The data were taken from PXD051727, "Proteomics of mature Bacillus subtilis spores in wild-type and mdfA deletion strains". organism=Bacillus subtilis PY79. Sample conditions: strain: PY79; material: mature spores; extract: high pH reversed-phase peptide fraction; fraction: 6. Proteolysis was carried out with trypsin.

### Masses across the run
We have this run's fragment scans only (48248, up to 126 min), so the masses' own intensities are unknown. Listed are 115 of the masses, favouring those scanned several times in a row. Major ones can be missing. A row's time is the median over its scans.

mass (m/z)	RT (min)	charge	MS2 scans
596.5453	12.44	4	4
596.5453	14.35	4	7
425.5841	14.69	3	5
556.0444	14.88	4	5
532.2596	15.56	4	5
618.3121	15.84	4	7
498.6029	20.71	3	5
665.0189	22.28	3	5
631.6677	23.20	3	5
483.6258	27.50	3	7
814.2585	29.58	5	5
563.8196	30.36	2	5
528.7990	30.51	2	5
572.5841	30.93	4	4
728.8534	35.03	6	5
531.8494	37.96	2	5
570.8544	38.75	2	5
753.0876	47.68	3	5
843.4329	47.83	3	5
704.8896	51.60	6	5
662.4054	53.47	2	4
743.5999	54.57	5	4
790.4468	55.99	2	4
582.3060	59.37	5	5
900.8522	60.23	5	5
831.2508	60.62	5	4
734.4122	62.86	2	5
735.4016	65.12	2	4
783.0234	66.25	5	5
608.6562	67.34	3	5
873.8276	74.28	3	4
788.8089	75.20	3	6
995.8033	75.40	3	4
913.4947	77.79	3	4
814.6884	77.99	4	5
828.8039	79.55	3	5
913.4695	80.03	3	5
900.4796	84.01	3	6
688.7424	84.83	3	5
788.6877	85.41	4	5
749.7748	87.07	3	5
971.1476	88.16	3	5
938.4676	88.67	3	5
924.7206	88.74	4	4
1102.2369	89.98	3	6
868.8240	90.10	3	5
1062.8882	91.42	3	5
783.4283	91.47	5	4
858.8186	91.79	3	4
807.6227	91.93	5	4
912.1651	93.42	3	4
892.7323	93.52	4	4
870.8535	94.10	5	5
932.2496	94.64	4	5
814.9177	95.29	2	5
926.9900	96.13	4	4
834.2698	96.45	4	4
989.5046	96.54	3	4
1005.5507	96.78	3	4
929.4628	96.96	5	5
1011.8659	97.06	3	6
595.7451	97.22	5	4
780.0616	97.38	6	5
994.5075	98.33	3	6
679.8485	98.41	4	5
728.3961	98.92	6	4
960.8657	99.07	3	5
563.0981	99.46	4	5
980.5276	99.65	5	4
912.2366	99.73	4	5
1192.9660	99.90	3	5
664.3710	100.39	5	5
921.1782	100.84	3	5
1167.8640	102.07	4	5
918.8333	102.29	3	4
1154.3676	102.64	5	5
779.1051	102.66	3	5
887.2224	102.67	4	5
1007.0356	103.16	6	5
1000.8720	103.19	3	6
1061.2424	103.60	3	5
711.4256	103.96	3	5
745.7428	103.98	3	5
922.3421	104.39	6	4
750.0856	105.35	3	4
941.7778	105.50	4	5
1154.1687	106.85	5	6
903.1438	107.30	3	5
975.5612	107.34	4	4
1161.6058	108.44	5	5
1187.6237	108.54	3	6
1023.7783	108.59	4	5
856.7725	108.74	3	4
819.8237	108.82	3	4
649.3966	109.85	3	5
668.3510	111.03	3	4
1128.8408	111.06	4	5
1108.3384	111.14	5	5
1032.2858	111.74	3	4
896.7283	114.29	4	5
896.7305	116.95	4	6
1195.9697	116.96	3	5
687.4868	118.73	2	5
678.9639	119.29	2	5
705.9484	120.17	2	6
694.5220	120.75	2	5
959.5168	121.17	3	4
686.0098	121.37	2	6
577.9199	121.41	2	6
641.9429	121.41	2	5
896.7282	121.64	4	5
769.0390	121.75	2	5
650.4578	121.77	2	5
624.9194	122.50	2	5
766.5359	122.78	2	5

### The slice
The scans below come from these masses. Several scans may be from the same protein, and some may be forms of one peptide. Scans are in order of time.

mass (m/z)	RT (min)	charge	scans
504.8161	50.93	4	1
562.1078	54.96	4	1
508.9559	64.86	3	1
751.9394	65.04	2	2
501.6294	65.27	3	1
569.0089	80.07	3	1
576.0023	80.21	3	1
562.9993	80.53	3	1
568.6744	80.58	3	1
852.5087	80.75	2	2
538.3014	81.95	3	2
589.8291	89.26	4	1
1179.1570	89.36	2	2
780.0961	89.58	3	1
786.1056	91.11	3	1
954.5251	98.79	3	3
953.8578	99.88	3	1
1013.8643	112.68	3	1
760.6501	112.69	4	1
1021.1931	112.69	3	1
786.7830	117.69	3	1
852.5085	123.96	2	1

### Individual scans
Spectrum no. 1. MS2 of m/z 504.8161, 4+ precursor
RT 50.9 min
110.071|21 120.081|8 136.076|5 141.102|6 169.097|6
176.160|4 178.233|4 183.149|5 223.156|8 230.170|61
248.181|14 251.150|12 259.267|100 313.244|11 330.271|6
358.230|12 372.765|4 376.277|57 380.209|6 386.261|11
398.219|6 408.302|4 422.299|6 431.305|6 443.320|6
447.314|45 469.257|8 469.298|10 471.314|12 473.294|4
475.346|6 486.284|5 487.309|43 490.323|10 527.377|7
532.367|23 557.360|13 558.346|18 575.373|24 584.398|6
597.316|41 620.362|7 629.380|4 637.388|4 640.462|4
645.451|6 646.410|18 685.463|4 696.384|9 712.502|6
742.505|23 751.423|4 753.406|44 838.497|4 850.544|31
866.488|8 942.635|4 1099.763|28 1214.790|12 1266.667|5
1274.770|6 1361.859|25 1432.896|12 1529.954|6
Assignments: [(376.277, "y1"), (475.346, "y2"), (532.367, "y3"), (645.451, "y4"), (742.505, "y5"), (1099.763, "y6"), (1214.790, "y7"), (1361.859, "y8"), (1432.896, "y9"), (1529.954, "y10"), (487.309, "b2"), (469.298, "b2-H2O"), (637.388, "b4-H2O"), (620.362, "internal FDK[TMT6plex]"), (120.081, "immonium F"), (230.170, "tag ion")]
Putative peptide: EK[TMT6plex]PAFDK[TMT6plex]PLGVK[TMT6plex] (99%)
Protein: Pyruvate carboxylase (pyc, Q9KWU4)

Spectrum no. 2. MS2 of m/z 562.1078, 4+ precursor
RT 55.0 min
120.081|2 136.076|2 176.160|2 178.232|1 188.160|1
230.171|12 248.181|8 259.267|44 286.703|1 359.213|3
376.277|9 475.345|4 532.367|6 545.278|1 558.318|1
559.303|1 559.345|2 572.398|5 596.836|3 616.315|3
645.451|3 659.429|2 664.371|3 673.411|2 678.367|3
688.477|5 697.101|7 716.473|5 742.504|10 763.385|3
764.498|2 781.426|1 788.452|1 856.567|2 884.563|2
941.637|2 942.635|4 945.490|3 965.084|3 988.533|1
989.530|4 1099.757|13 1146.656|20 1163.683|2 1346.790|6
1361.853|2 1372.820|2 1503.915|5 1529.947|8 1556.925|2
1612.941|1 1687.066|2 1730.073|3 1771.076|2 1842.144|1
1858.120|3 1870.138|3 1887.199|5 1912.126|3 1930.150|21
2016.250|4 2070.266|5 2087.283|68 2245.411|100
Relative to scan 1, the neutral mass is about 229.17 Da heavier. The peaks in common include that scan's y1, y2, y3, y4, y5, y6, y8 and y10. Moved by the same mass: scan 1's b2 to 716.473.
Assignments: [(376.277, "y1"), (475.345, "y2"), (532.367, "y3"), (645.451, "y4"), (742.504, "y5"), (1099.757, "y6"), (1361.853, "y8"), (1529.947, "y10"), (1887.199, "y11"), (359.213, "b1"), (716.473, "b2"), (884.563, "b4"), (1146.656, "b6"), (1503.915, "b7"), (1771.076, "b10"), (1870.138, "b11"), (688.477, "a2"), (856.567, "a4"), (1842.144, "a11"), (2245.411, "precursor"), (788.452, "internal PAFDK[TMT6plex]"), (120.081, "immonium F"), (230.171, "tag ion")]
Putative peptide: [TMT6plex]-EK[TMT6plex]PAFDK[TMT6plex]PLGVK[TMT6plex] (99%)
Protein: Pyruvate carboxylase (pyc, Q9KWU4)

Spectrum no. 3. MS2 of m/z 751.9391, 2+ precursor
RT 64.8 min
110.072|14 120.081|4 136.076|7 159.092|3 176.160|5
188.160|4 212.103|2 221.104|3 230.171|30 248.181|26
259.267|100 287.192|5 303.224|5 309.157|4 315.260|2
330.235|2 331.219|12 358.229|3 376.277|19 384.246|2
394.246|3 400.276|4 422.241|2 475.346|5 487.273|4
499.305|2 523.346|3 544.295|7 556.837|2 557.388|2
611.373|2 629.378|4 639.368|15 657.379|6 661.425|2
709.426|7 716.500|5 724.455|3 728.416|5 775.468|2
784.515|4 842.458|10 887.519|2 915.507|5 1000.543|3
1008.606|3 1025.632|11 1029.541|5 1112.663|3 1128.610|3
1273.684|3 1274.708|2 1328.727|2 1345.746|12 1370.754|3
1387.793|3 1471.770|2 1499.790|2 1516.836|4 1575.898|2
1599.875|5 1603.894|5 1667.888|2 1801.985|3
Assignments: [(376.277, "y1"), (475.346, "y2"), (661.425, "y3"), (775.468, "y4"), (287.192, "b1"), (358.229, "b2"), (487.273, "b3"), (544.295, "b4"), (657.379, "b5"), (728.416, "b6"), (842.458, "b7"), (639.368, "b5-H2O"), (330.235, "a2"), (159.092, "immonium W"), (230.171, "tag ion")]
Putative peptide: [TMT6plex]-GAEGLANWVK[TMT6plex] (99%)
Protein: Pyruvate carboxylase (pyc, Q9KWU4)

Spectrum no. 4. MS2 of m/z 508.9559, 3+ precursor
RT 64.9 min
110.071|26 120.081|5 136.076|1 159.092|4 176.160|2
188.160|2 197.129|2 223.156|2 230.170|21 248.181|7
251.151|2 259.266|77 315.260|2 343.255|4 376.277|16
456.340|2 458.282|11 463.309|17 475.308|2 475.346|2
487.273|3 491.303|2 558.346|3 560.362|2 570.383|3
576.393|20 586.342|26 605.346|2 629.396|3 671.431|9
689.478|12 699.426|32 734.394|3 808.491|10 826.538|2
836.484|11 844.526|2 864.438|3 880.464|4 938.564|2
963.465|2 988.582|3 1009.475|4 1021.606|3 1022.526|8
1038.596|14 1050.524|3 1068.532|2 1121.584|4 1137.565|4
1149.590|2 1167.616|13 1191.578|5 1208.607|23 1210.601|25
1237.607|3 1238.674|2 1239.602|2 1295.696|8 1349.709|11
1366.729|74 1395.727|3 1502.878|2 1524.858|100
Assignments: -
Putative peptide: unidentified

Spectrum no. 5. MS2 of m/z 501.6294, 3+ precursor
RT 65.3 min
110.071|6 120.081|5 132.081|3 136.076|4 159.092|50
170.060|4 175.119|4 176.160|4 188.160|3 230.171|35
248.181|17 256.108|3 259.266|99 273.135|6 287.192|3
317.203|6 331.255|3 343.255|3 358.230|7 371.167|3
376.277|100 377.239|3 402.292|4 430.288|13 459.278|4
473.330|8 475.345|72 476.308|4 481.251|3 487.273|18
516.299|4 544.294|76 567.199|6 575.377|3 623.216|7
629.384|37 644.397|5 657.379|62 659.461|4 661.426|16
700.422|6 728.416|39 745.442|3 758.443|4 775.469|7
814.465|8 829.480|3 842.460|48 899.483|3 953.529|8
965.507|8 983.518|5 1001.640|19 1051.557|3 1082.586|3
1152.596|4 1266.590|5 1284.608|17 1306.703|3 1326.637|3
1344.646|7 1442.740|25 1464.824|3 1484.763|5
Same neutral mass as scan 3, at another charge and at about the same time. The peaks in common include scan 3's b4, b5, b6, b7, y1, y2, y3 and y4.
Assignments: [(376.277, "y1"), (475.345, "y2"), (661.426, "y3"), (775.469, "y4"), (287.192, "b1"), (358.230, "b2"), (487.273, "b3"), (544.294, "b4"), (657.379, "b5"), (728.416, "b6"), (842.460, "b7"), (644.397, "y3-NH3"), (758.443, "y4-NH3"), (829.480, "y5-NH3"), (459.278, "a3"), (516.299, "a4"), (629.384, "a5"), (700.422, "a6"), (814.465, "a7"), (159.092, "immonium W"), (230.171, "tag ion")]
Putative peptide: [TMT6plex]-GAEGLANWVK[TMT6plex] (99%)
Protein: Pyruvate carboxylase (pyc, Q9KWU4)

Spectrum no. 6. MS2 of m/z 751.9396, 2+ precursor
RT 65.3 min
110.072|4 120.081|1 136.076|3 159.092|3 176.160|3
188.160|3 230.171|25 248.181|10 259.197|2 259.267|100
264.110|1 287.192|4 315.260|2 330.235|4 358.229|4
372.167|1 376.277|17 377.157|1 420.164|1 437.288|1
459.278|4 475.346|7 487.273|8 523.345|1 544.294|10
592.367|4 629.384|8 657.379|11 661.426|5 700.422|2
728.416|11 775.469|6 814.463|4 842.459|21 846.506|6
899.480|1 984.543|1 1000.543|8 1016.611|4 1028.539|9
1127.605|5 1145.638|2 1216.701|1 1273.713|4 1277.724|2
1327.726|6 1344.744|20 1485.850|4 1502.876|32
The same precursor as scan 3. Shared peaks include scan 3's b4, b5, b6, b7, y1, y2, y3 and y4.
Assignments: [(376.277, "y1"), (475.346, "y2"), (661.426, "y3"), (775.469, "y4"), (846.506, "y5"), (1016.611, "y7"), (1216.701, "y9"), (287.192, "b1"), (358.229, "b2"), (487.273, "b3"), (544.294, "b4"), (657.379, "b5"), (728.416, "b6"), (842.459, "b7"), (1028.539, "b8"), (1127.605, "b9"), (259.197, "a1"), (330.235, "a2"), (459.278, "a3"), (629.384, "a5"), (700.422, "a6"), (814.463, "a7"), (1000.543, "a8"), (1502.876, "precursor"), (372.167, "internal ANW"), (159.092, "immonium W"), (230.171, "tag ion")]
Putative peptide: [TMT6plex]-GAEGLANWVK[TMT6plex] (99%)
Protein: Pyruvate carboxylase (pyc, Q9KWU4)

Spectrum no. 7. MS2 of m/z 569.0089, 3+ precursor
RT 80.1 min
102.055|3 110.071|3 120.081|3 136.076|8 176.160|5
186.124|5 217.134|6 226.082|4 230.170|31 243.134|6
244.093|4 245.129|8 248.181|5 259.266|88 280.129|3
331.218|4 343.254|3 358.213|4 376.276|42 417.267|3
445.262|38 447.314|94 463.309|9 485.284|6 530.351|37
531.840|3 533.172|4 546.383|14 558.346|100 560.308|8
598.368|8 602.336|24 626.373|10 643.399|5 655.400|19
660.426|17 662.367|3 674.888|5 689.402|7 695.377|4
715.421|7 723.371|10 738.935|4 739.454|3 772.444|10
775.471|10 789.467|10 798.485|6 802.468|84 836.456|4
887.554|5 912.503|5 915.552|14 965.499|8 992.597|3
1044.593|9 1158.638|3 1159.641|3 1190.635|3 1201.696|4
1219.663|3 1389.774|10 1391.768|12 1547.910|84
Assignments: [(376.276, "y1"), (447.314, "y2"), (546.383, "y3"), (660.426, "y4"), (789.467, "y5"), (331.218, "b1"), (445.262, "b2"), (558.346, "b3"), (655.400, "b4"), (802.468, "b5"), (915.552, "b6"), (1044.593, "b7"), (1158.638, "b8"), (643.399, "y4-NH3"), (772.444, "y5-NH3"), (417.267, "a2"), (530.351, "a3"), (887.554, "a6"), (217.134, "internal PF-CO"), (226.082, "internal EN-H2O"), (243.134, "internal LE"), (244.093, "internal EN"), (245.129, "internal PF"), (358.213, "internal IPF"), (102.055, "immonium E"), (120.081, "immonium F"), (230.170, "tag ion"), (1159.641, "b8 M+1")]
Putative peptide: [TMT6plex]-TNIPFLENVAK[TMT6plex] selected as M+1 (99%)
Protein: Pyruvate carboxylase (pyc, Q9KWU4)

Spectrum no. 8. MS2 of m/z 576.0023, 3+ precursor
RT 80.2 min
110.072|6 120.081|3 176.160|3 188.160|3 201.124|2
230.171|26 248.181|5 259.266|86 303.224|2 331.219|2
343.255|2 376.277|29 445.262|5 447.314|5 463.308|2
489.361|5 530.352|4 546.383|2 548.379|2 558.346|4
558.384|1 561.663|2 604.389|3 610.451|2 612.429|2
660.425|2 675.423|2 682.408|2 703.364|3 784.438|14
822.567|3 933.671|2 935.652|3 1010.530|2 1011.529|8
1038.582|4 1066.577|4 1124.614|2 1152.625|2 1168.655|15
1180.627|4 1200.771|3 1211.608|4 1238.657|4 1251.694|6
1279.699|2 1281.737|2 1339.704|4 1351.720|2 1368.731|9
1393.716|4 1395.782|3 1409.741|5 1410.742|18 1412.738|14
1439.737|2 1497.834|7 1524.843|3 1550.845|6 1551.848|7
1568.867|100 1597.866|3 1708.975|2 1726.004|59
Assignments: [(376.277, "y1"), (447.314, "y2"), (546.383, "y3"), (660.425, "y4"), (1168.655, "y8"), (1281.737, "y9"), (1395.782, "y10"), (331.219, "b1"), (445.262, "b2"), (558.346, "b3"), (1066.577, "b7"), (1180.627, "b8"), (1279.699, "b9"), (303.224, "a1"), (530.352, "a3"), (1038.582, "a7"), (1152.625, "a8"), (1251.694, "a9"), (1726.004, "precursor"), (120.081, "immonium F"), (230.171, "tag ion")]
Putative peptide: [TMT6plex]-TNIPFLENVAK[TMT6plex] and a sodium ion in place of a proton (+21.982 Da), position not fixed by the fragments (90%)
Protein: Pyruvate carboxylase (pyc, Q9KWU4)

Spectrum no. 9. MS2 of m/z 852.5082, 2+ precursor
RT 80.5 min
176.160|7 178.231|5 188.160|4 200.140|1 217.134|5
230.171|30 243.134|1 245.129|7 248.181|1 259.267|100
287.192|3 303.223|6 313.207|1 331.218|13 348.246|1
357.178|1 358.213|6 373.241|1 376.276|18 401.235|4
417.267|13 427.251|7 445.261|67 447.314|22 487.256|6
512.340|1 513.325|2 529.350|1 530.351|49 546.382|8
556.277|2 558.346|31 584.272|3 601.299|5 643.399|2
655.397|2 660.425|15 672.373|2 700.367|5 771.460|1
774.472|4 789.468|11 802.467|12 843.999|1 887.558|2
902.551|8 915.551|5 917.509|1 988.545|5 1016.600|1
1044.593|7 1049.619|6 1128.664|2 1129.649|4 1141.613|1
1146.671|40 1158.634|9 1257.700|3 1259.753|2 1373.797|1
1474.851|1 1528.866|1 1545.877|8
Compared with scan 8, this peptide measures about 21.98 Da lighter. Shared peaks include scan 8's b1, b2, b3, y1, y2, y3 and y4. Moved by the same mass: that scan's b7 to 1044.593, b8 to 1158.634, b9 to 1257.700, y8 to 1146.671, y9 to 1259.753.
Assignments: [(376.276, "y1"), (447.314, "y2"), (546.382, "y3"), (660.425, "y4"), (789.468, "y5"), (902.551, "y6"), (1049.619, "y7"), (1146.671, "y8"), (1259.753, "y9"), (1373.797, "y10"), (331.218, "b1"), (445.261, "b2"), (558.346, "b3"), (655.397, "b4"), (802.467, "b5"), (915.551, "b6"), (1044.593, "b7"), (1158.634, "b8"), (1257.700, "b9"), (529.350, "y3-NH3"), (643.399, "y4-NH3"), (771.460, "y5-H2O"), (1128.664, "y8-H2O"), (1129.649, "y8-NH3"), (427.251, "b2-H2O"), (1141.613, "b8-NH3"), (303.223, "a1"), (417.267, "a2"), (530.351, "a3"), (774.472, "a5"), (887.558, "a6"), (1016.600, "a7"), (843.999, "precursor-NH3(2+)"), (217.134, "internal PF-CO"), (243.134, "internal LE"), (245.129, "internal PF"), (357.178, "internal LEN"), (358.213, "internal IPF"), (487.256, "internal PFLE"), (601.299, "internal PFLEN"), (700.367, "internal PFLENV"), (230.171, "tag ion")]
Putative peptide: [TMT6plex]-TNIPFLENVAK[TMT6plex] (99%)
Protein: Pyruvate carboxylase (pyc, Q9KWU4)

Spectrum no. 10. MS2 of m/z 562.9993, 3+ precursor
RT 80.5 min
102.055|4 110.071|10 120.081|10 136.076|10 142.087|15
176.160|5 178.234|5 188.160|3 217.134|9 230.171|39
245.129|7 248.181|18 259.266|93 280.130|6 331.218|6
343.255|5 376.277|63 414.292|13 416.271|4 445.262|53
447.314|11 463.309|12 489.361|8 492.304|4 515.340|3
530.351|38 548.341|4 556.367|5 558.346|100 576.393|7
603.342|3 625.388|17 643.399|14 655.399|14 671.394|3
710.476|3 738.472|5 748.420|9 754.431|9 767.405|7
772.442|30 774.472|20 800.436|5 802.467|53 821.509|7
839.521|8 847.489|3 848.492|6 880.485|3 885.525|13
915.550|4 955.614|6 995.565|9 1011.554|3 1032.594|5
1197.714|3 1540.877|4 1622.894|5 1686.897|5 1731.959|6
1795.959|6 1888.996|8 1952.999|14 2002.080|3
Compared with scan 9, the neutral mass is about 17.03 Da lighter. Shared peaks include scan 9's b1, b2, b3, b4, b5, b6, y1 and y2. Shifted by that mass: scan 9's y4 to 643.399, y5 to 772.442, y6 to 885.525, y7 to 1032.594.
Assignments: [(376.277, "y1"), (447.314, "y2"), (643.399, "y4"), (772.442, "y5"), (885.525, "y6"), (1032.594, "y7"), (331.218, "b1"), (445.262, "b2"), (558.346, "b3"), (655.399, "b4"), (802.467, "b5"), (915.550, "b6"), (625.388, "y4-H2O"), (754.431, "y5-H2O"), (530.351, "a3"), (774.472, "a5"), (217.134, "internal PF-CO"), (245.129, "internal PF"), (102.055, "immonium E"), (120.081, "immonium F"), (230.171, "tag ion")]
Putative peptide: [TMT6plex]-TNIPFLEN[Ammonia-loss]VAK[TMT6plex] (75%)
Protein: Pyruvate carboxylase (pyc, Q9KWU4), if the peptide is right

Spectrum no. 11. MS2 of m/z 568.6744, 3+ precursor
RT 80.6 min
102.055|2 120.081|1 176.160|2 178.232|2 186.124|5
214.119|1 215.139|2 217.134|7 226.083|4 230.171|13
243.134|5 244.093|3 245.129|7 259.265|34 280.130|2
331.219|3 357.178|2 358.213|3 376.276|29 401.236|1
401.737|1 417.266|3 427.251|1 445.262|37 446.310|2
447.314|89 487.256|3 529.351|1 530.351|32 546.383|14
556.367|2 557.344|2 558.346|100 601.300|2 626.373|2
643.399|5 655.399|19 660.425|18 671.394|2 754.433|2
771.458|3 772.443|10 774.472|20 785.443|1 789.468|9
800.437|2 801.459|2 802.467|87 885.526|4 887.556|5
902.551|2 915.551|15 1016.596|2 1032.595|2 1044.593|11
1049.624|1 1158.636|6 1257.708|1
Same neutral mass as scan 9, at another charge and at about the same time. Shared peaks include that scan's b9, y1, y2, y3, y4, y5, y6 and y7.
Assignments: [(376.276, "y1"), (447.314, "y2"), (546.383, "y3"), (660.425, "y4"), (789.468, "y5"), (902.551, "y6"), (1049.624, "y7"), (331.219, "b1"), (445.262, "b2"), (558.346, "b3"), (655.399, "b4"), (802.467, "b5"), (915.551, "b6"), (1044.593, "b7"), (1158.636, "b8"), (1257.708, "b9"), (529.351, "y3-NH3"), (643.399, "y4-NH3"), (771.458, "y5-H2O"), (772.443, "y5-NH3"), (885.526, "y6-NH3"), (1032.595, "y7-NH3"), (427.251, "b2-H2O"), (785.443, "b5-NH3"), (417.266, "a2"), (530.351, "a3"), (774.472, "a5"), (887.556, "a6"), (1016.596, "a7"), (186.124, "internal NV-CO"), (214.119, "internal NV"), (215.139, "internal LE-CO"), (217.134, "internal PF-CO"), (226.083, "internal EN-H2O"), (243.134, "internal LE"), (244.093, "internal EN"), (245.129, "internal PF"), (357.178, "internal LEN"), (358.213, "internal IPF"), (487.256, "internal PFLE"), (601.300, "internal PFLEN"), (102.055, "immonium E"), (120.081, "immonium F"), (230.171, "tag ion")]
Putative peptide: [TMT6plex]-TNIPFLENVAK[TMT6plex] (99%)
Protein: Pyruvate carboxylase (pyc, Q9KWU4)

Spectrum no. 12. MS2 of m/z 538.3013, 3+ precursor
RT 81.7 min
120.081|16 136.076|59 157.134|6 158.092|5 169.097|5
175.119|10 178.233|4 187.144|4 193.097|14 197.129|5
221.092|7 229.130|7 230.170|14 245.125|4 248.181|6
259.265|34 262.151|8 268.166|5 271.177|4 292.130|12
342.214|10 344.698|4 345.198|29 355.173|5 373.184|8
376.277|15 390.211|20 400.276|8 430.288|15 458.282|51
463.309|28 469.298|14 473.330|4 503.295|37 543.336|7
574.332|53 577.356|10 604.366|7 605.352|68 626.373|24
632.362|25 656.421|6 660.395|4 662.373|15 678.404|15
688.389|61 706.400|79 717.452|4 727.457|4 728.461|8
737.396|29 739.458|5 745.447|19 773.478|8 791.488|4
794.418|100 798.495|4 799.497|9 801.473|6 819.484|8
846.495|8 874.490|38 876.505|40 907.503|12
Assignments: [(175.119, "y1"), (262.151, "y2"), (390.211, "y3"), (503.295, "y4"), (574.332, "y5"), (737.396, "y6"), (794.418, "y7"), (907.503, "y8"), (345.198, "b1"), (458.282, "b2"), (605.352, "b3"), (706.400, "b4"), (819.484, "b5"), (876.505, "b6"), (158.092, "y1-NH3"), (245.125, "y2-NH3"), (373.184, "y3-NH3"), (688.389, "b4-H2O"), (801.473, "b5-H2O"), (430.288, "a2"), (577.356, "a3"), (678.404, "a4"), (791.488, "a5"), (193.097, "internal GY-CO"), (221.092, "internal GY"), (292.130, "internal GYA"), (120.081, "immonium F"), (136.076, "immonium Y"), (230.170, "tag ion")]
Putative peptide: [TMT6plex]-DIFTIGYAIQSR (99%)
Protein: Pyruvate carboxylase (pyc, Q9KWU4)

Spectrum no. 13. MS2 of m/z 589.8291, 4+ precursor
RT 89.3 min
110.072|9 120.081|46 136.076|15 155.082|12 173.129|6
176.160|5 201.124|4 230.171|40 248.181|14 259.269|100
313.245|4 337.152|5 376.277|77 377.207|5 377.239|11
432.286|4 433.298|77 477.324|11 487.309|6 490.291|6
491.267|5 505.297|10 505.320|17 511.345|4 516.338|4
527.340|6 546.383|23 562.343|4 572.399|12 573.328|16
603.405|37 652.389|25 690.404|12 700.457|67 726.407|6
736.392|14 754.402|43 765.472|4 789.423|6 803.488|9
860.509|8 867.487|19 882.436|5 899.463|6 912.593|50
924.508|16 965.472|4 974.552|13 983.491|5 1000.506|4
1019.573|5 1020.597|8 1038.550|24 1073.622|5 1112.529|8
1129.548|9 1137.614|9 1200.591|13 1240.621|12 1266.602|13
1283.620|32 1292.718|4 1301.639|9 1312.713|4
Assignments: [(376.277, "y1"), (433.298, "y2"), (546.383, "y3"), (603.405, "y4"), (700.457, "y5"), (1019.573, "y8"), (377.207, "b1"), (490.291, "b2"), (754.402, "b4"), (867.487, "b5"), (924.508, "b6"), (1038.550, "b7"), (1137.614, "b8"), (527.340, "b3-CH4SO"), (573.328, "b3-H2O"), (690.404, "b4-CH4SO"), (736.392, "b4-H2O"), (803.488, "b5-CH4SO"), (860.509, "b6-CH4SO"), (974.552, "b7-CH4SO"), (1073.622, "b8-CH4SO"), (726.407, "a4"), (155.082, "internal PG"), (173.129, "internal VT-CO"), (201.124, "internal VT"), (120.081, "immonium F"), (136.076, "immonium Y"), (230.171, "tag ion")]
Putative peptide: [TMT6plex]-M[Oxidation]LTYIGNVTVN[Deamidated]GFPGIGK[TMT6plex] (90%)
Protein: Pyruvate carboxylase (pyc, Q9KWU4)

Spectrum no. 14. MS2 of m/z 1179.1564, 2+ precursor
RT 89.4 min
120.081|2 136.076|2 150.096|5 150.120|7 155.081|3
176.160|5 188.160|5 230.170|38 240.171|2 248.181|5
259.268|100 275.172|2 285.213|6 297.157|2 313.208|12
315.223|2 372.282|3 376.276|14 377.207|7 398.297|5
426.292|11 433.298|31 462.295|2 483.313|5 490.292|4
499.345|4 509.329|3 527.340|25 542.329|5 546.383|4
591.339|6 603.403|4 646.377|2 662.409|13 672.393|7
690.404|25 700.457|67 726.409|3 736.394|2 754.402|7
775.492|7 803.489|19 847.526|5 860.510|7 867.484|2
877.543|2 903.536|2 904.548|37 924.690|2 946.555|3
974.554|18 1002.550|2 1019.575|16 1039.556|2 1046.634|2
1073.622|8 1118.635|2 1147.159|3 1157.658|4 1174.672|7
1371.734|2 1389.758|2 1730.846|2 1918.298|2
Assignments: [(376.276, "y1"), (433.298, "y2"), (546.383, "y3"), (603.403, "y4"), (700.457, "y5"), (847.526, "y6"), (904.548, "y7"), (1019.575, "y8"), (1118.635, "y9"), (377.207, "b1"), (490.292, "b2"), (591.339, "b3"), (754.402, "b4"), (867.484, "b5"), (1002.550, "y8-NH3"), (426.292, "b2-CH4SO"), (527.340, "b3-CH4SO"), (690.404, "b4-CH4SO"), (736.394, "b4-H2O"), (803.489, "b5-CH4SO"), (860.510, "b6-CH4SO"), (974.554, "b7-CH4SO"), (1073.622, "b8-CH4SO"), (1174.672, "b9-CH4SO"), (462.295, "a2"), (726.409, "a4"), (120.081, "immonium F"), (136.076, "immonium Y"), (230.170, "tag ion")]
Putative peptide: [TMT6plex]-M[Oxidation]LTYIGNVTVN[Deamidated]GFPGIGK[TMT6plex] selected as M+1 (90%)
Protein: Pyruvate carboxylase (pyc, Q9KWU4)

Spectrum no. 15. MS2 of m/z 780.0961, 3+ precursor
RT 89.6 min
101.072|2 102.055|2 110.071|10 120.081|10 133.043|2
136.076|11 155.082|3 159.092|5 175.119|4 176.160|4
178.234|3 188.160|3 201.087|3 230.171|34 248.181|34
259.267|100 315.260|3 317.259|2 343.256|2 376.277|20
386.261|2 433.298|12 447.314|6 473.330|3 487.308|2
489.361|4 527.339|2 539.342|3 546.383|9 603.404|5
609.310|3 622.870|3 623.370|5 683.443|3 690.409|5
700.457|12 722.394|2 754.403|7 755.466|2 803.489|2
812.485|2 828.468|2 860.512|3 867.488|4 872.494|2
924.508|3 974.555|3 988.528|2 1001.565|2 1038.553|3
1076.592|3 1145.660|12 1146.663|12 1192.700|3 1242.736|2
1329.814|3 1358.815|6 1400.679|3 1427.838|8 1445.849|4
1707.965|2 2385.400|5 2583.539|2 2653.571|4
Relative to scan 13, the neutral mass is about 18.02 Da lighter. Recurring here: that scan's b5, b6, b7, y1, y2, y3, y4 and y5. Moved by the same mass: that scan's y8 to 1001.565.
Assignments: [(376.277, "y1"), (433.298, "y2"), (546.383, "y3"), (603.404, "y4"), (700.457, "y5"), (1001.565, "y8"), (754.403, "b4"), (867.488, "b5"), (924.508, "b6"), (1038.553, "b7"), (527.339, "b3-CH4SO"), (690.409, "b4-CH4SO"), (803.489, "b5-CH4SO"), (860.512, "b6-CH4SO"), (974.555, "b7-CH4SO"), (120.081, "immonium F"), (136.076, "immonium Y"), (230.171, "tag ion")]
Putative peptide: [TMT6plex]-M[Oxidation]LTYIGNVTVN[Ammonia-loss]GFPGIGK[TMT6plex] (65%)
Protein: Pyruvate carboxylase (pyc, Q9KWU4), if the peptide is right

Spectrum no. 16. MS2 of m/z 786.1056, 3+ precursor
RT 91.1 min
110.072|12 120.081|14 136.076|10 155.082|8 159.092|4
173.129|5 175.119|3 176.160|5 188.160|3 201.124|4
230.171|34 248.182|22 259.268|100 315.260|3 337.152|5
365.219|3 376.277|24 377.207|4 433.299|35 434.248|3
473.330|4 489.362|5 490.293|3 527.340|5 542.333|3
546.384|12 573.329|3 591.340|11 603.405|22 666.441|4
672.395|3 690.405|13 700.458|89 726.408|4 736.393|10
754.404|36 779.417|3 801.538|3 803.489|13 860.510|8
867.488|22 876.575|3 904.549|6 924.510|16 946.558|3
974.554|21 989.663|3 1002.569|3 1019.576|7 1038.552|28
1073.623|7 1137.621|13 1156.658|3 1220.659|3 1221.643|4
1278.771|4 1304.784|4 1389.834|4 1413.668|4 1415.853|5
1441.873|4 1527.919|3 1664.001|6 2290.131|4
The same neutral mass as scan 13, in a different charge state, but 2 min later. The peaks in common include that scan's b7, b8, y1, y2, y3, y4, y5 and y8.
Assignments: [(376.277, "y1"), (433.299, "y2"), (546.384, "y3"), (603.405, "y4"), (700.458, "y5"), (904.549, "y7"), (1019.576, "y8"), (377.207, "b1"), (490.293, "b2"), (591.340, "b3"), (754.404, "b4"), (867.488, "b5"), (924.510, "b6"), (1038.552, "b7"), (1137.621, "b8"), (527.340, "b3-CH4SO"), (573.329, "b3-H2O"), (690.405, "b4-CH4SO"), (736.393, "b4-H2O"), (803.489, "b5-CH4SO"), (860.510, "b6-CH4SO"), (974.554, "b7-CH4SO"), (1073.623, "b8-CH4SO"), (1220.659, "b9-H2O"), (1221.643, "b9-NH3"), (726.408, "a4"), (155.082, "internal PG"), (173.129, "internal VT-CO"), (201.124, "internal VT"), (120.081, "immonium F"), (136.076, "immonium Y"), (230.171, "tag ion")]
Putative peptide: [TMT6plex]-M[Oxidation]LTYIGNVTVN[Deamidated]GFPGIGK[TMT6plex] (99%)
Protein: Pyruvate carboxylase (pyc, Q9KWU4)

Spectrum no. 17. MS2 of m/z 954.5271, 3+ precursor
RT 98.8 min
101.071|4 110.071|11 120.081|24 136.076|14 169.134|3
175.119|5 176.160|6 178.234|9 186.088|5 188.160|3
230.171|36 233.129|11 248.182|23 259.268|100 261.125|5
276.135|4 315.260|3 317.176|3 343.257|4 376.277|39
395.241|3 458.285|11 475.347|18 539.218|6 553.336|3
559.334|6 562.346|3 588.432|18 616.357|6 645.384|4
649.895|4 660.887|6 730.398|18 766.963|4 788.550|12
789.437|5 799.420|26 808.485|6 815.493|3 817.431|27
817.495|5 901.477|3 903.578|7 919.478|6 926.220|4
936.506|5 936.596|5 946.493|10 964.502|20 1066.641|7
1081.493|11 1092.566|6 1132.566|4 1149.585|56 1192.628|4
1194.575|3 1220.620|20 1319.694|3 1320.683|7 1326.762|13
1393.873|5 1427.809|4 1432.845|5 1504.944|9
Assignments: [(376.277, "y1"), (475.347, "y2"), (588.432, "y3"), (788.550, "y5"), (903.578, "y6"), (1066.641, "y7"), (1326.762, "y9"), (1427.809, "y10"), (343.257, "b1"), (458.285, "b2"), (559.334, "b3"), (616.357, "b4"), (730.398, "b5"), (817.431, "b6"), (964.502, "b7"), (1092.566, "b8"), (1149.585, "b9"), (1220.620, "b10"), (1319.694, "b11"), (799.420, "b6-H2O"), (946.493, "b7-H2O"), (1132.566, "b9-NH3"), (315.260, "a1"), (789.437, "a6"), (936.506, "a7"), (1192.628, "a10"), (186.088, "internal QG"), (233.129, "internal PY-CO"), (261.125, "internal PY"), (276.135, "internal FQ"), (539.218, "internal PYYD"), (101.071, "immonium Q"), (120.081, "immonium F"), (136.076, "immonium Y"), (230.171, "tag ion")]
Putative peptide: [TMT6plex]-LDTGNSFQGAVITPYYDSLLVK[TMT6plex] selected as M+2 (99%)
Protein: Pyruvate carboxylase (pyc, Q9KWU4)

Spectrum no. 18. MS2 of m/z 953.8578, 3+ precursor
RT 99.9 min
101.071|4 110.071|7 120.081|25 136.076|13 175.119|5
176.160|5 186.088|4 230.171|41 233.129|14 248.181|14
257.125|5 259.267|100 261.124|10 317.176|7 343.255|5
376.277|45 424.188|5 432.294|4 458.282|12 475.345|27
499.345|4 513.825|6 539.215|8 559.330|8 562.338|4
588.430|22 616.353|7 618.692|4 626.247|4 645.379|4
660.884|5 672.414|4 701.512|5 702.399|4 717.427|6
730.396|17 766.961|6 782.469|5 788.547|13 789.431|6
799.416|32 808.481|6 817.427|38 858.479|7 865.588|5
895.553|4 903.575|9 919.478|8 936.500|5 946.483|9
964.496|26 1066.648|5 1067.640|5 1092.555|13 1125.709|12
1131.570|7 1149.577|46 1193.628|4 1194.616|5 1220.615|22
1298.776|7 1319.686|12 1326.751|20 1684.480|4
Assignments: [(376.277, "y1"), (475.345, "y2"), (588.430, "y3"), (701.512, "y4"), (788.547, "y5"), (903.575, "y6"), (1326.751, "y9"), (343.255, "b1"), (458.282, "b2"), (559.330, "b3"), (616.353, "b4"), (730.396, "b5"), (817.427, "b6"), (964.496, "b7"), (1092.555, "b8"), (1149.577, "b9"), (1220.615, "b10"), (1319.686, "b11"), (799.416, "b6-H2O"), (946.483, "b7-H2O"), (1131.570, "b9-H2O"), (702.399, "a5"), (789.431, "a6"), (936.500, "a7"), (186.088, "internal QG"), (233.129, "internal PY-CO"), (257.125, "internal QGA"), (261.124, "internal PY"), (424.188, "internal PYY"), (539.215, "internal PYYD"), (626.247, "internal PYYDS"), (101.071, "immonium Q"), (120.081, "immonium F"), (136.076, "immonium Y"), (230.171, "tag ion")]
Putative peptide: [TMT6plex]-LDTGNSFQGAVITPYYDSLLVK[TMT6plex] (99%)
Protein: Pyruvate carboxylase (pyc, Q9KWU4)

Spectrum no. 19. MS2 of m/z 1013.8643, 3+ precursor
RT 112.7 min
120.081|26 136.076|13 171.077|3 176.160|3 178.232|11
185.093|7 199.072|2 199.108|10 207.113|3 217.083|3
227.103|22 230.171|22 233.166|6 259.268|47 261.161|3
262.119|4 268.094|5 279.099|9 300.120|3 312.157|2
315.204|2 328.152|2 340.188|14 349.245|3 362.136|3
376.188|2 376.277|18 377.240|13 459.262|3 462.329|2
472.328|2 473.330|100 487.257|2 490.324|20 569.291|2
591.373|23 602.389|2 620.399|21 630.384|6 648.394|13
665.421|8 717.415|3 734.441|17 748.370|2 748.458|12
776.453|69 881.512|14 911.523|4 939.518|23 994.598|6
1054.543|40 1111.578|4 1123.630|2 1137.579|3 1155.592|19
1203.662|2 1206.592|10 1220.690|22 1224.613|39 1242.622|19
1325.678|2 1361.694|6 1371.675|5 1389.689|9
Assignments: [(376.277, "y1"), (473.330, "y2"), (620.399, "y3"), (734.441, "y4"), (881.512, "y5"), (994.598, "y6"), (1123.630, "y7"), (1220.690, "y8"), (377.240, "b1"), (490.324, "b2"), (591.373, "b3"), (648.394, "b4"), (776.453, "b5"), (939.518, "b6"), (1054.543, "b7"), (1155.592, "b8"), (1242.622, "b9"), (1389.689, "b10"), (602.389, "y3-H2O"), (717.415, "y4-NH3"), (1203.662, "y8-NH3"), (630.384, "b4-H2O"), (1137.579, "b8-H2O"), (1224.613, "b9-H2O"), (1371.675, "b10-H2O"), (349.245, "a1"), (462.329, "a2"), (748.458, "a5"), (911.523, "a6"), (1361.694, "a10"), (199.072, "internal DT-H2O"), (199.108, "internal TP"), (217.083, "internal DT"), (227.103, "internal PE"), (233.166, "internal FI-CO"), (261.161, "internal FI"), (262.119, "internal FN"), (279.099, "internal YD"), (328.152, "internal TPE"), (340.188, "internal PEL"), (376.188, "internal FID"), (487.257, "internal PELF"), (748.370, "internal PELFNF"), (120.081, "immonium F"), (136.076, "immonium Y"), (230.171, "tag ion")]
Putative peptide: [TMT6plex]-FLTGQYDTSFIDTTPELFNFPK[TMT6plex] (99%)
Protein: Pyruvate carboxylase (pyc, Q9KWU4)

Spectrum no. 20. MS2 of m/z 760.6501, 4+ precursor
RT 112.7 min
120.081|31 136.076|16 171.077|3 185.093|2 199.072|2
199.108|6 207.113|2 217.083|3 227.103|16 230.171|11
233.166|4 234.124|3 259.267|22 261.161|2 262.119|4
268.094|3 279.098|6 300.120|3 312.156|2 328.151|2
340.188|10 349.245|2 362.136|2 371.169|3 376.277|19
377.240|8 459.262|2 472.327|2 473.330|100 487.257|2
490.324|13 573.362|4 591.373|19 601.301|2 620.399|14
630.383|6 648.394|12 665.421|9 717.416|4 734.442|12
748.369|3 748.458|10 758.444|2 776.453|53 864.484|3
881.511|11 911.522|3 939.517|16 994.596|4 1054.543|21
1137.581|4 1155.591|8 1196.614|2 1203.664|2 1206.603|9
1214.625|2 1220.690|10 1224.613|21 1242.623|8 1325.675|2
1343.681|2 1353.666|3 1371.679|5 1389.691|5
Same neutral mass as scan 19, in a different charge state and at about the same time. Recurring here: scan 19's b10, y1, y2, y3, y4, y5, y6 and y8.
Assignments: [(376.277, "y1"), (473.330, "y2"), (620.399, "y3"), (734.442, "y4"), (881.511, "y5"), (994.596, "y6"), (1220.690, "y8"), (1196.614, "y18(2+)"), (377.240, "b1"), (490.324, "b2"), (591.373, "b3"), (648.394, "b4"), (776.453, "b5"), (939.517, "b6"), (1054.543, "b7"), (1155.591, "b8"), (1242.623, "b9"), (1389.691, "b10"), (717.416, "y4-NH3"), (864.484, "y5-NH3"), (1203.664, "y8-NH3"), (573.362, "b3-H2O"), (630.383, "b4-H2O"), (758.444, "b5-H2O"), (1137.581, "b8-H2O"), (1224.613, "b9-H2O"), (1371.679, "b10-H2O"), (349.245, "a1"), (748.458, "a5"), (911.522, "a6"), (1214.625, "a9"), (199.072, "internal DT-H2O"), (199.108, "internal TP"), (217.083, "internal DT"), (227.103, "internal PE"), (233.166, "internal FI-CO"), (234.124, "internal FN-CO"), (261.161, "internal FI"), (262.119, "internal FN"), (279.098, "internal YD"), (328.151, "internal TPE"), (340.188, "internal PEL"), (487.257, "internal PELF"), (601.301, "internal PELFN"), (748.369, "internal PELFNF"), (120.081, "immonium F"), (136.076, "immonium Y"), (230.171, "tag ion")]
Putative peptide: [TMT6plex]-FLTGQYDTSFIDTTPELFNFPK[TMT6plex] (99%)
Protein: Pyruvate carboxylase (pyc, Q9KWU4)

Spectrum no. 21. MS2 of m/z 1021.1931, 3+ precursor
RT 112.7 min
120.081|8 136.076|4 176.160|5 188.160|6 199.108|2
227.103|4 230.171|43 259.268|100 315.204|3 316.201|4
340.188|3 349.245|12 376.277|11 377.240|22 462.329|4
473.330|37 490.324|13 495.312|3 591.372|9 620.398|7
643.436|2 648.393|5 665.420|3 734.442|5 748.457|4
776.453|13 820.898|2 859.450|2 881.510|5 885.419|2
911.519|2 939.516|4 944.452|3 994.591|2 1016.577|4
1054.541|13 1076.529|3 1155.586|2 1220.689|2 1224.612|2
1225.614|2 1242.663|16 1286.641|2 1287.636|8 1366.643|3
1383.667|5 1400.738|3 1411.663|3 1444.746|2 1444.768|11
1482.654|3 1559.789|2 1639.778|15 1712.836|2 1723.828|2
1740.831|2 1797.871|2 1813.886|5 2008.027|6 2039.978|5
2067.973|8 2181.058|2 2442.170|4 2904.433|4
Against scan 20, this peptide measures about 21.99 Da heavier. Shared peaks include that scan's b7, b8, y1, y2, y3, y4, y5 and y6. Moved by the same mass: scan 20's y8 to 1242.663.
Assignments: [(376.277, "y1"), (473.330, "y2"), (620.398, "y3"), (734.442, "y4"), (881.510, "y5"), (994.591, "y6"), (1242.663, "y8"), (1444.768, "y10"), (1559.789, "y11"), (2008.027, "y15"), (377.240, "b1"), (490.324, "b2"), (591.372, "b3"), (648.393, "b4"), (776.453, "b5"), (939.516, "b6"), (1054.541, "b7"), (1155.586, "b8"), (2067.973, "b16"), (2181.058, "b17"), (2442.170, "b19"), (1224.612, "b9-H2O"), (349.245, "a1"), (462.329, "a2"), (748.457, "a5"), (911.519, "a6"), (2039.978, "a16"), (199.108, "internal TP"), (120.081, "immonium F"), (136.076, "immonium Y"), (230.171, "tag ion"), (1225.614, "b9-H2O M+1")]
Putative peptide: [TMT6plex]-FLTGQYDTSFIDTTPELFNFPK[TMT6plex] with a sodium ion in place of a proton (+21.982 Da) (unlocalised) (90%)
Protein: Pyruvate carboxylase (pyc, Q9KWU4)

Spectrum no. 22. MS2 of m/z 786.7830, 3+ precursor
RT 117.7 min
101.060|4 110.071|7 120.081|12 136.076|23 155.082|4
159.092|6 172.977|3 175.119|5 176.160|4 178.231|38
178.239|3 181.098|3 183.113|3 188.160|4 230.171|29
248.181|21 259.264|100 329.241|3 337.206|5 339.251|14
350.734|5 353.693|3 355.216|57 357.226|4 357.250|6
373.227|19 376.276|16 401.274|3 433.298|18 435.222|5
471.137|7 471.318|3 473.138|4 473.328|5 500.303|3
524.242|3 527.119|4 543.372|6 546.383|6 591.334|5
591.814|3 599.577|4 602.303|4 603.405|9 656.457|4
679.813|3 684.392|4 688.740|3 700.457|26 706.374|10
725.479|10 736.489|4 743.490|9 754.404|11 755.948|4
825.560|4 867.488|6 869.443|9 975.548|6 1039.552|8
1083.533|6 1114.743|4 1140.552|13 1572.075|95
Assignments: [(376.276, "y1"), (433.298, "y2"), (546.383, "y3"), (603.405, "y4"), (700.457, "y5"), (350.734, "y5(2+)"), (591.334, "b3"), (754.404, "b4"), (867.488, "b5"), (120.081, "immonium F"), (136.076, "immonium Y"), (230.171, "tag ion")]
Putative peptide: [TMT6plex]-M[Oxidation]LTYIGNVTVNGFPGIGK[TMT6plex] selected as M+3 (70%) / [TMT6plex]-M[Oxidation]LTYIGN[Deamidated]VTVNGFPGIGK[TMT6plex] selected as M+2 (10%)
Deamidation and a 13C precursor both add about 1 Da.
Protein: Pyruvate carboxylase (pyc, Q9KWU4)

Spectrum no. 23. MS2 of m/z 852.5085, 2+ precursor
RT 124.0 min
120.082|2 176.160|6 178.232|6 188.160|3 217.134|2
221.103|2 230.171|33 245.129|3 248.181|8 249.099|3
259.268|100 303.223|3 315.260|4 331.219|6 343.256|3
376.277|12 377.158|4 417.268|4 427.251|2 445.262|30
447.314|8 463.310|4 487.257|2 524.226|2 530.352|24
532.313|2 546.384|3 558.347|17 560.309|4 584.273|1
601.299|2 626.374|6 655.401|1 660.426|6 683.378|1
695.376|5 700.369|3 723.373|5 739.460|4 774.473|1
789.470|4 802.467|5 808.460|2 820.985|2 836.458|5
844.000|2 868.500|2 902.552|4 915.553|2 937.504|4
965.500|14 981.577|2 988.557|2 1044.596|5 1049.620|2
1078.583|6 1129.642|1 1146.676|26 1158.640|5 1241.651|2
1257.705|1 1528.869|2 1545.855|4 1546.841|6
Same precursor as scan 9, but 43 min later. The peaks in common include that scan's y1, y2, y3, y4, y5, y6, y7 and y8.
Assignments: [(376.277, "y1"), (447.314, "y2"), (546.384, "y3"), (660.426, "y4"), (789.470, "y5"), (902.552, "y6"), (1049.620, "y7"), (1146.676, "y8"), (331.219, "b1"), (445.262, "b2"), (558.347, "b3"), (655.401, "b4"), (802.467, "b5"), (915.553, "b6"), (1044.596, "b7"), (1158.640, "b8"), (1257.705, "b9"), (1129.642, "y8-NH3"), (427.251, "b2-H2O"), (303.223, "a1"), (417.268, "a2"), (530.352, "a3"), (774.473, "a5"), (844.000, "precursor-NH3(2+)"), (487.257, "internal PFLE"), (601.299, "internal PFLEN"), (700.369, "internal PFLENV"), (120.082, "immonium F"), (230.171, "tag ion")]
Putative peptide: [TMT6plex]-TNIPFLENVAK[TMT6plex] (99%)
Protein: Pyruvate carboxylase (pyc, Q9KWU4)

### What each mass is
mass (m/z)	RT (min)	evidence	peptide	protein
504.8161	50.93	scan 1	EK[TMT6plex]PAFDK[TMT6plex]PLGVK[TMT6plex]	pyc
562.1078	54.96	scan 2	[TMT6plex]-EK[TMT6plex]PAFDK[TMT6plex]PLGVK[TMT6plex]	pyc
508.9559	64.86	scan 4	unknown	-
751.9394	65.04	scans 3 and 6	[TMT6plex]-GAEGLANWVK[TMT6plex]	pyc
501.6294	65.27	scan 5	[TMT6plex]-GAEGLANWVK[TMT6plex]	pyc
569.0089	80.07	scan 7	[TMT6plex]-TNIPFLENVAK[TMT6plex] selected as M+1	pyc
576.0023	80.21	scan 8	[TMT6plex]-TNIPFLENVAK[TMT6plex] with a sodium ion in place of a proton (+21.982 Da); the site is not settled	pyc
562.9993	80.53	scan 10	[TMT6plex]-TNIPFLEN[Ammonia-loss]VAK[TMT6plex] (uncertain)	pyc, if the peptide is right
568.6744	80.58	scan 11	[TMT6plex]-TNIPFLENVAK[TMT6plex]	pyc
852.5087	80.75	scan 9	[TMT6plex]-TNIPFLENVAK[TMT6plex]	pyc
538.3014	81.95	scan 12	[TMT6plex]-DIFTIGYAIQSR	pyc
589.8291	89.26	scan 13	[TMT6plex]-M[Oxidation]LTYIGNVTVN[Deamidated]GFPGIGK[TMT6plex]	pyc
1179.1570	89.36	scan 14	[TMT6plex]-M[Oxidation]LTYIGNVTVN[Deamidated]GFPGIGK[TMT6plex] selected as M+1	pyc
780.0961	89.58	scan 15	[TMT6plex]-M[Oxidation]LTYIGNVTVN[Ammonia-loss]GFPGIGK[TMT6plex] (uncertain)	pyc, if the peptide is right
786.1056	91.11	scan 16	[TMT6plex]-M[Oxidation]LTYIGNVTVN[Deamidated]GFPGIGK[TMT6plex]	pyc
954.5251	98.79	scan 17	[TMT6plex]-LDTGNSFQGAVITPYYDSLLVK[TMT6plex] selected as M+2	pyc
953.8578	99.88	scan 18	[TMT6plex]-LDTGNSFQGAVITPYYDSLLVK[TMT6plex]	pyc
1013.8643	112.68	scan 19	[TMT6plex]-FLTGQYDTSFIDTTPELFNFPK[TMT6plex]	pyc
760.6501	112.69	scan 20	[TMT6plex]-FLTGQYDTSFIDTTPELFNFPK[TMT6plex]	pyc
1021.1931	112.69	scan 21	[TMT6plex]-FLTGQYDTSFIDTTPELFNFPK[TMT6plex] with a sodium ion in place of a proton (+21.982 Da) (unlocalised)	pyc
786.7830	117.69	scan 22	[TMT6plex]-M[Oxidation]LTYIGNVTVNGFPGIGK[TMT6plex] selected as M+3 (uncertain)	pyc
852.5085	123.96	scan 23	[TMT6plex]-TNIPFLENVAK[TMT6plex]	pyc

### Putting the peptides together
- Scans 1, 2, 3, 5, 6, 7, 8, 9, 11, 12, 13, 14, 16, 17, 18, 19, 20, 21, 22 and 23: 7 peptides of Pyruvate carboxylase (pyc, Q9KWU4). These scans cover residues 337-348, 378-399, 428-438, 442-463, 471-488, 490-501 and 520-529 of its 1148 residues. Scans 10 and 15 may belong here too.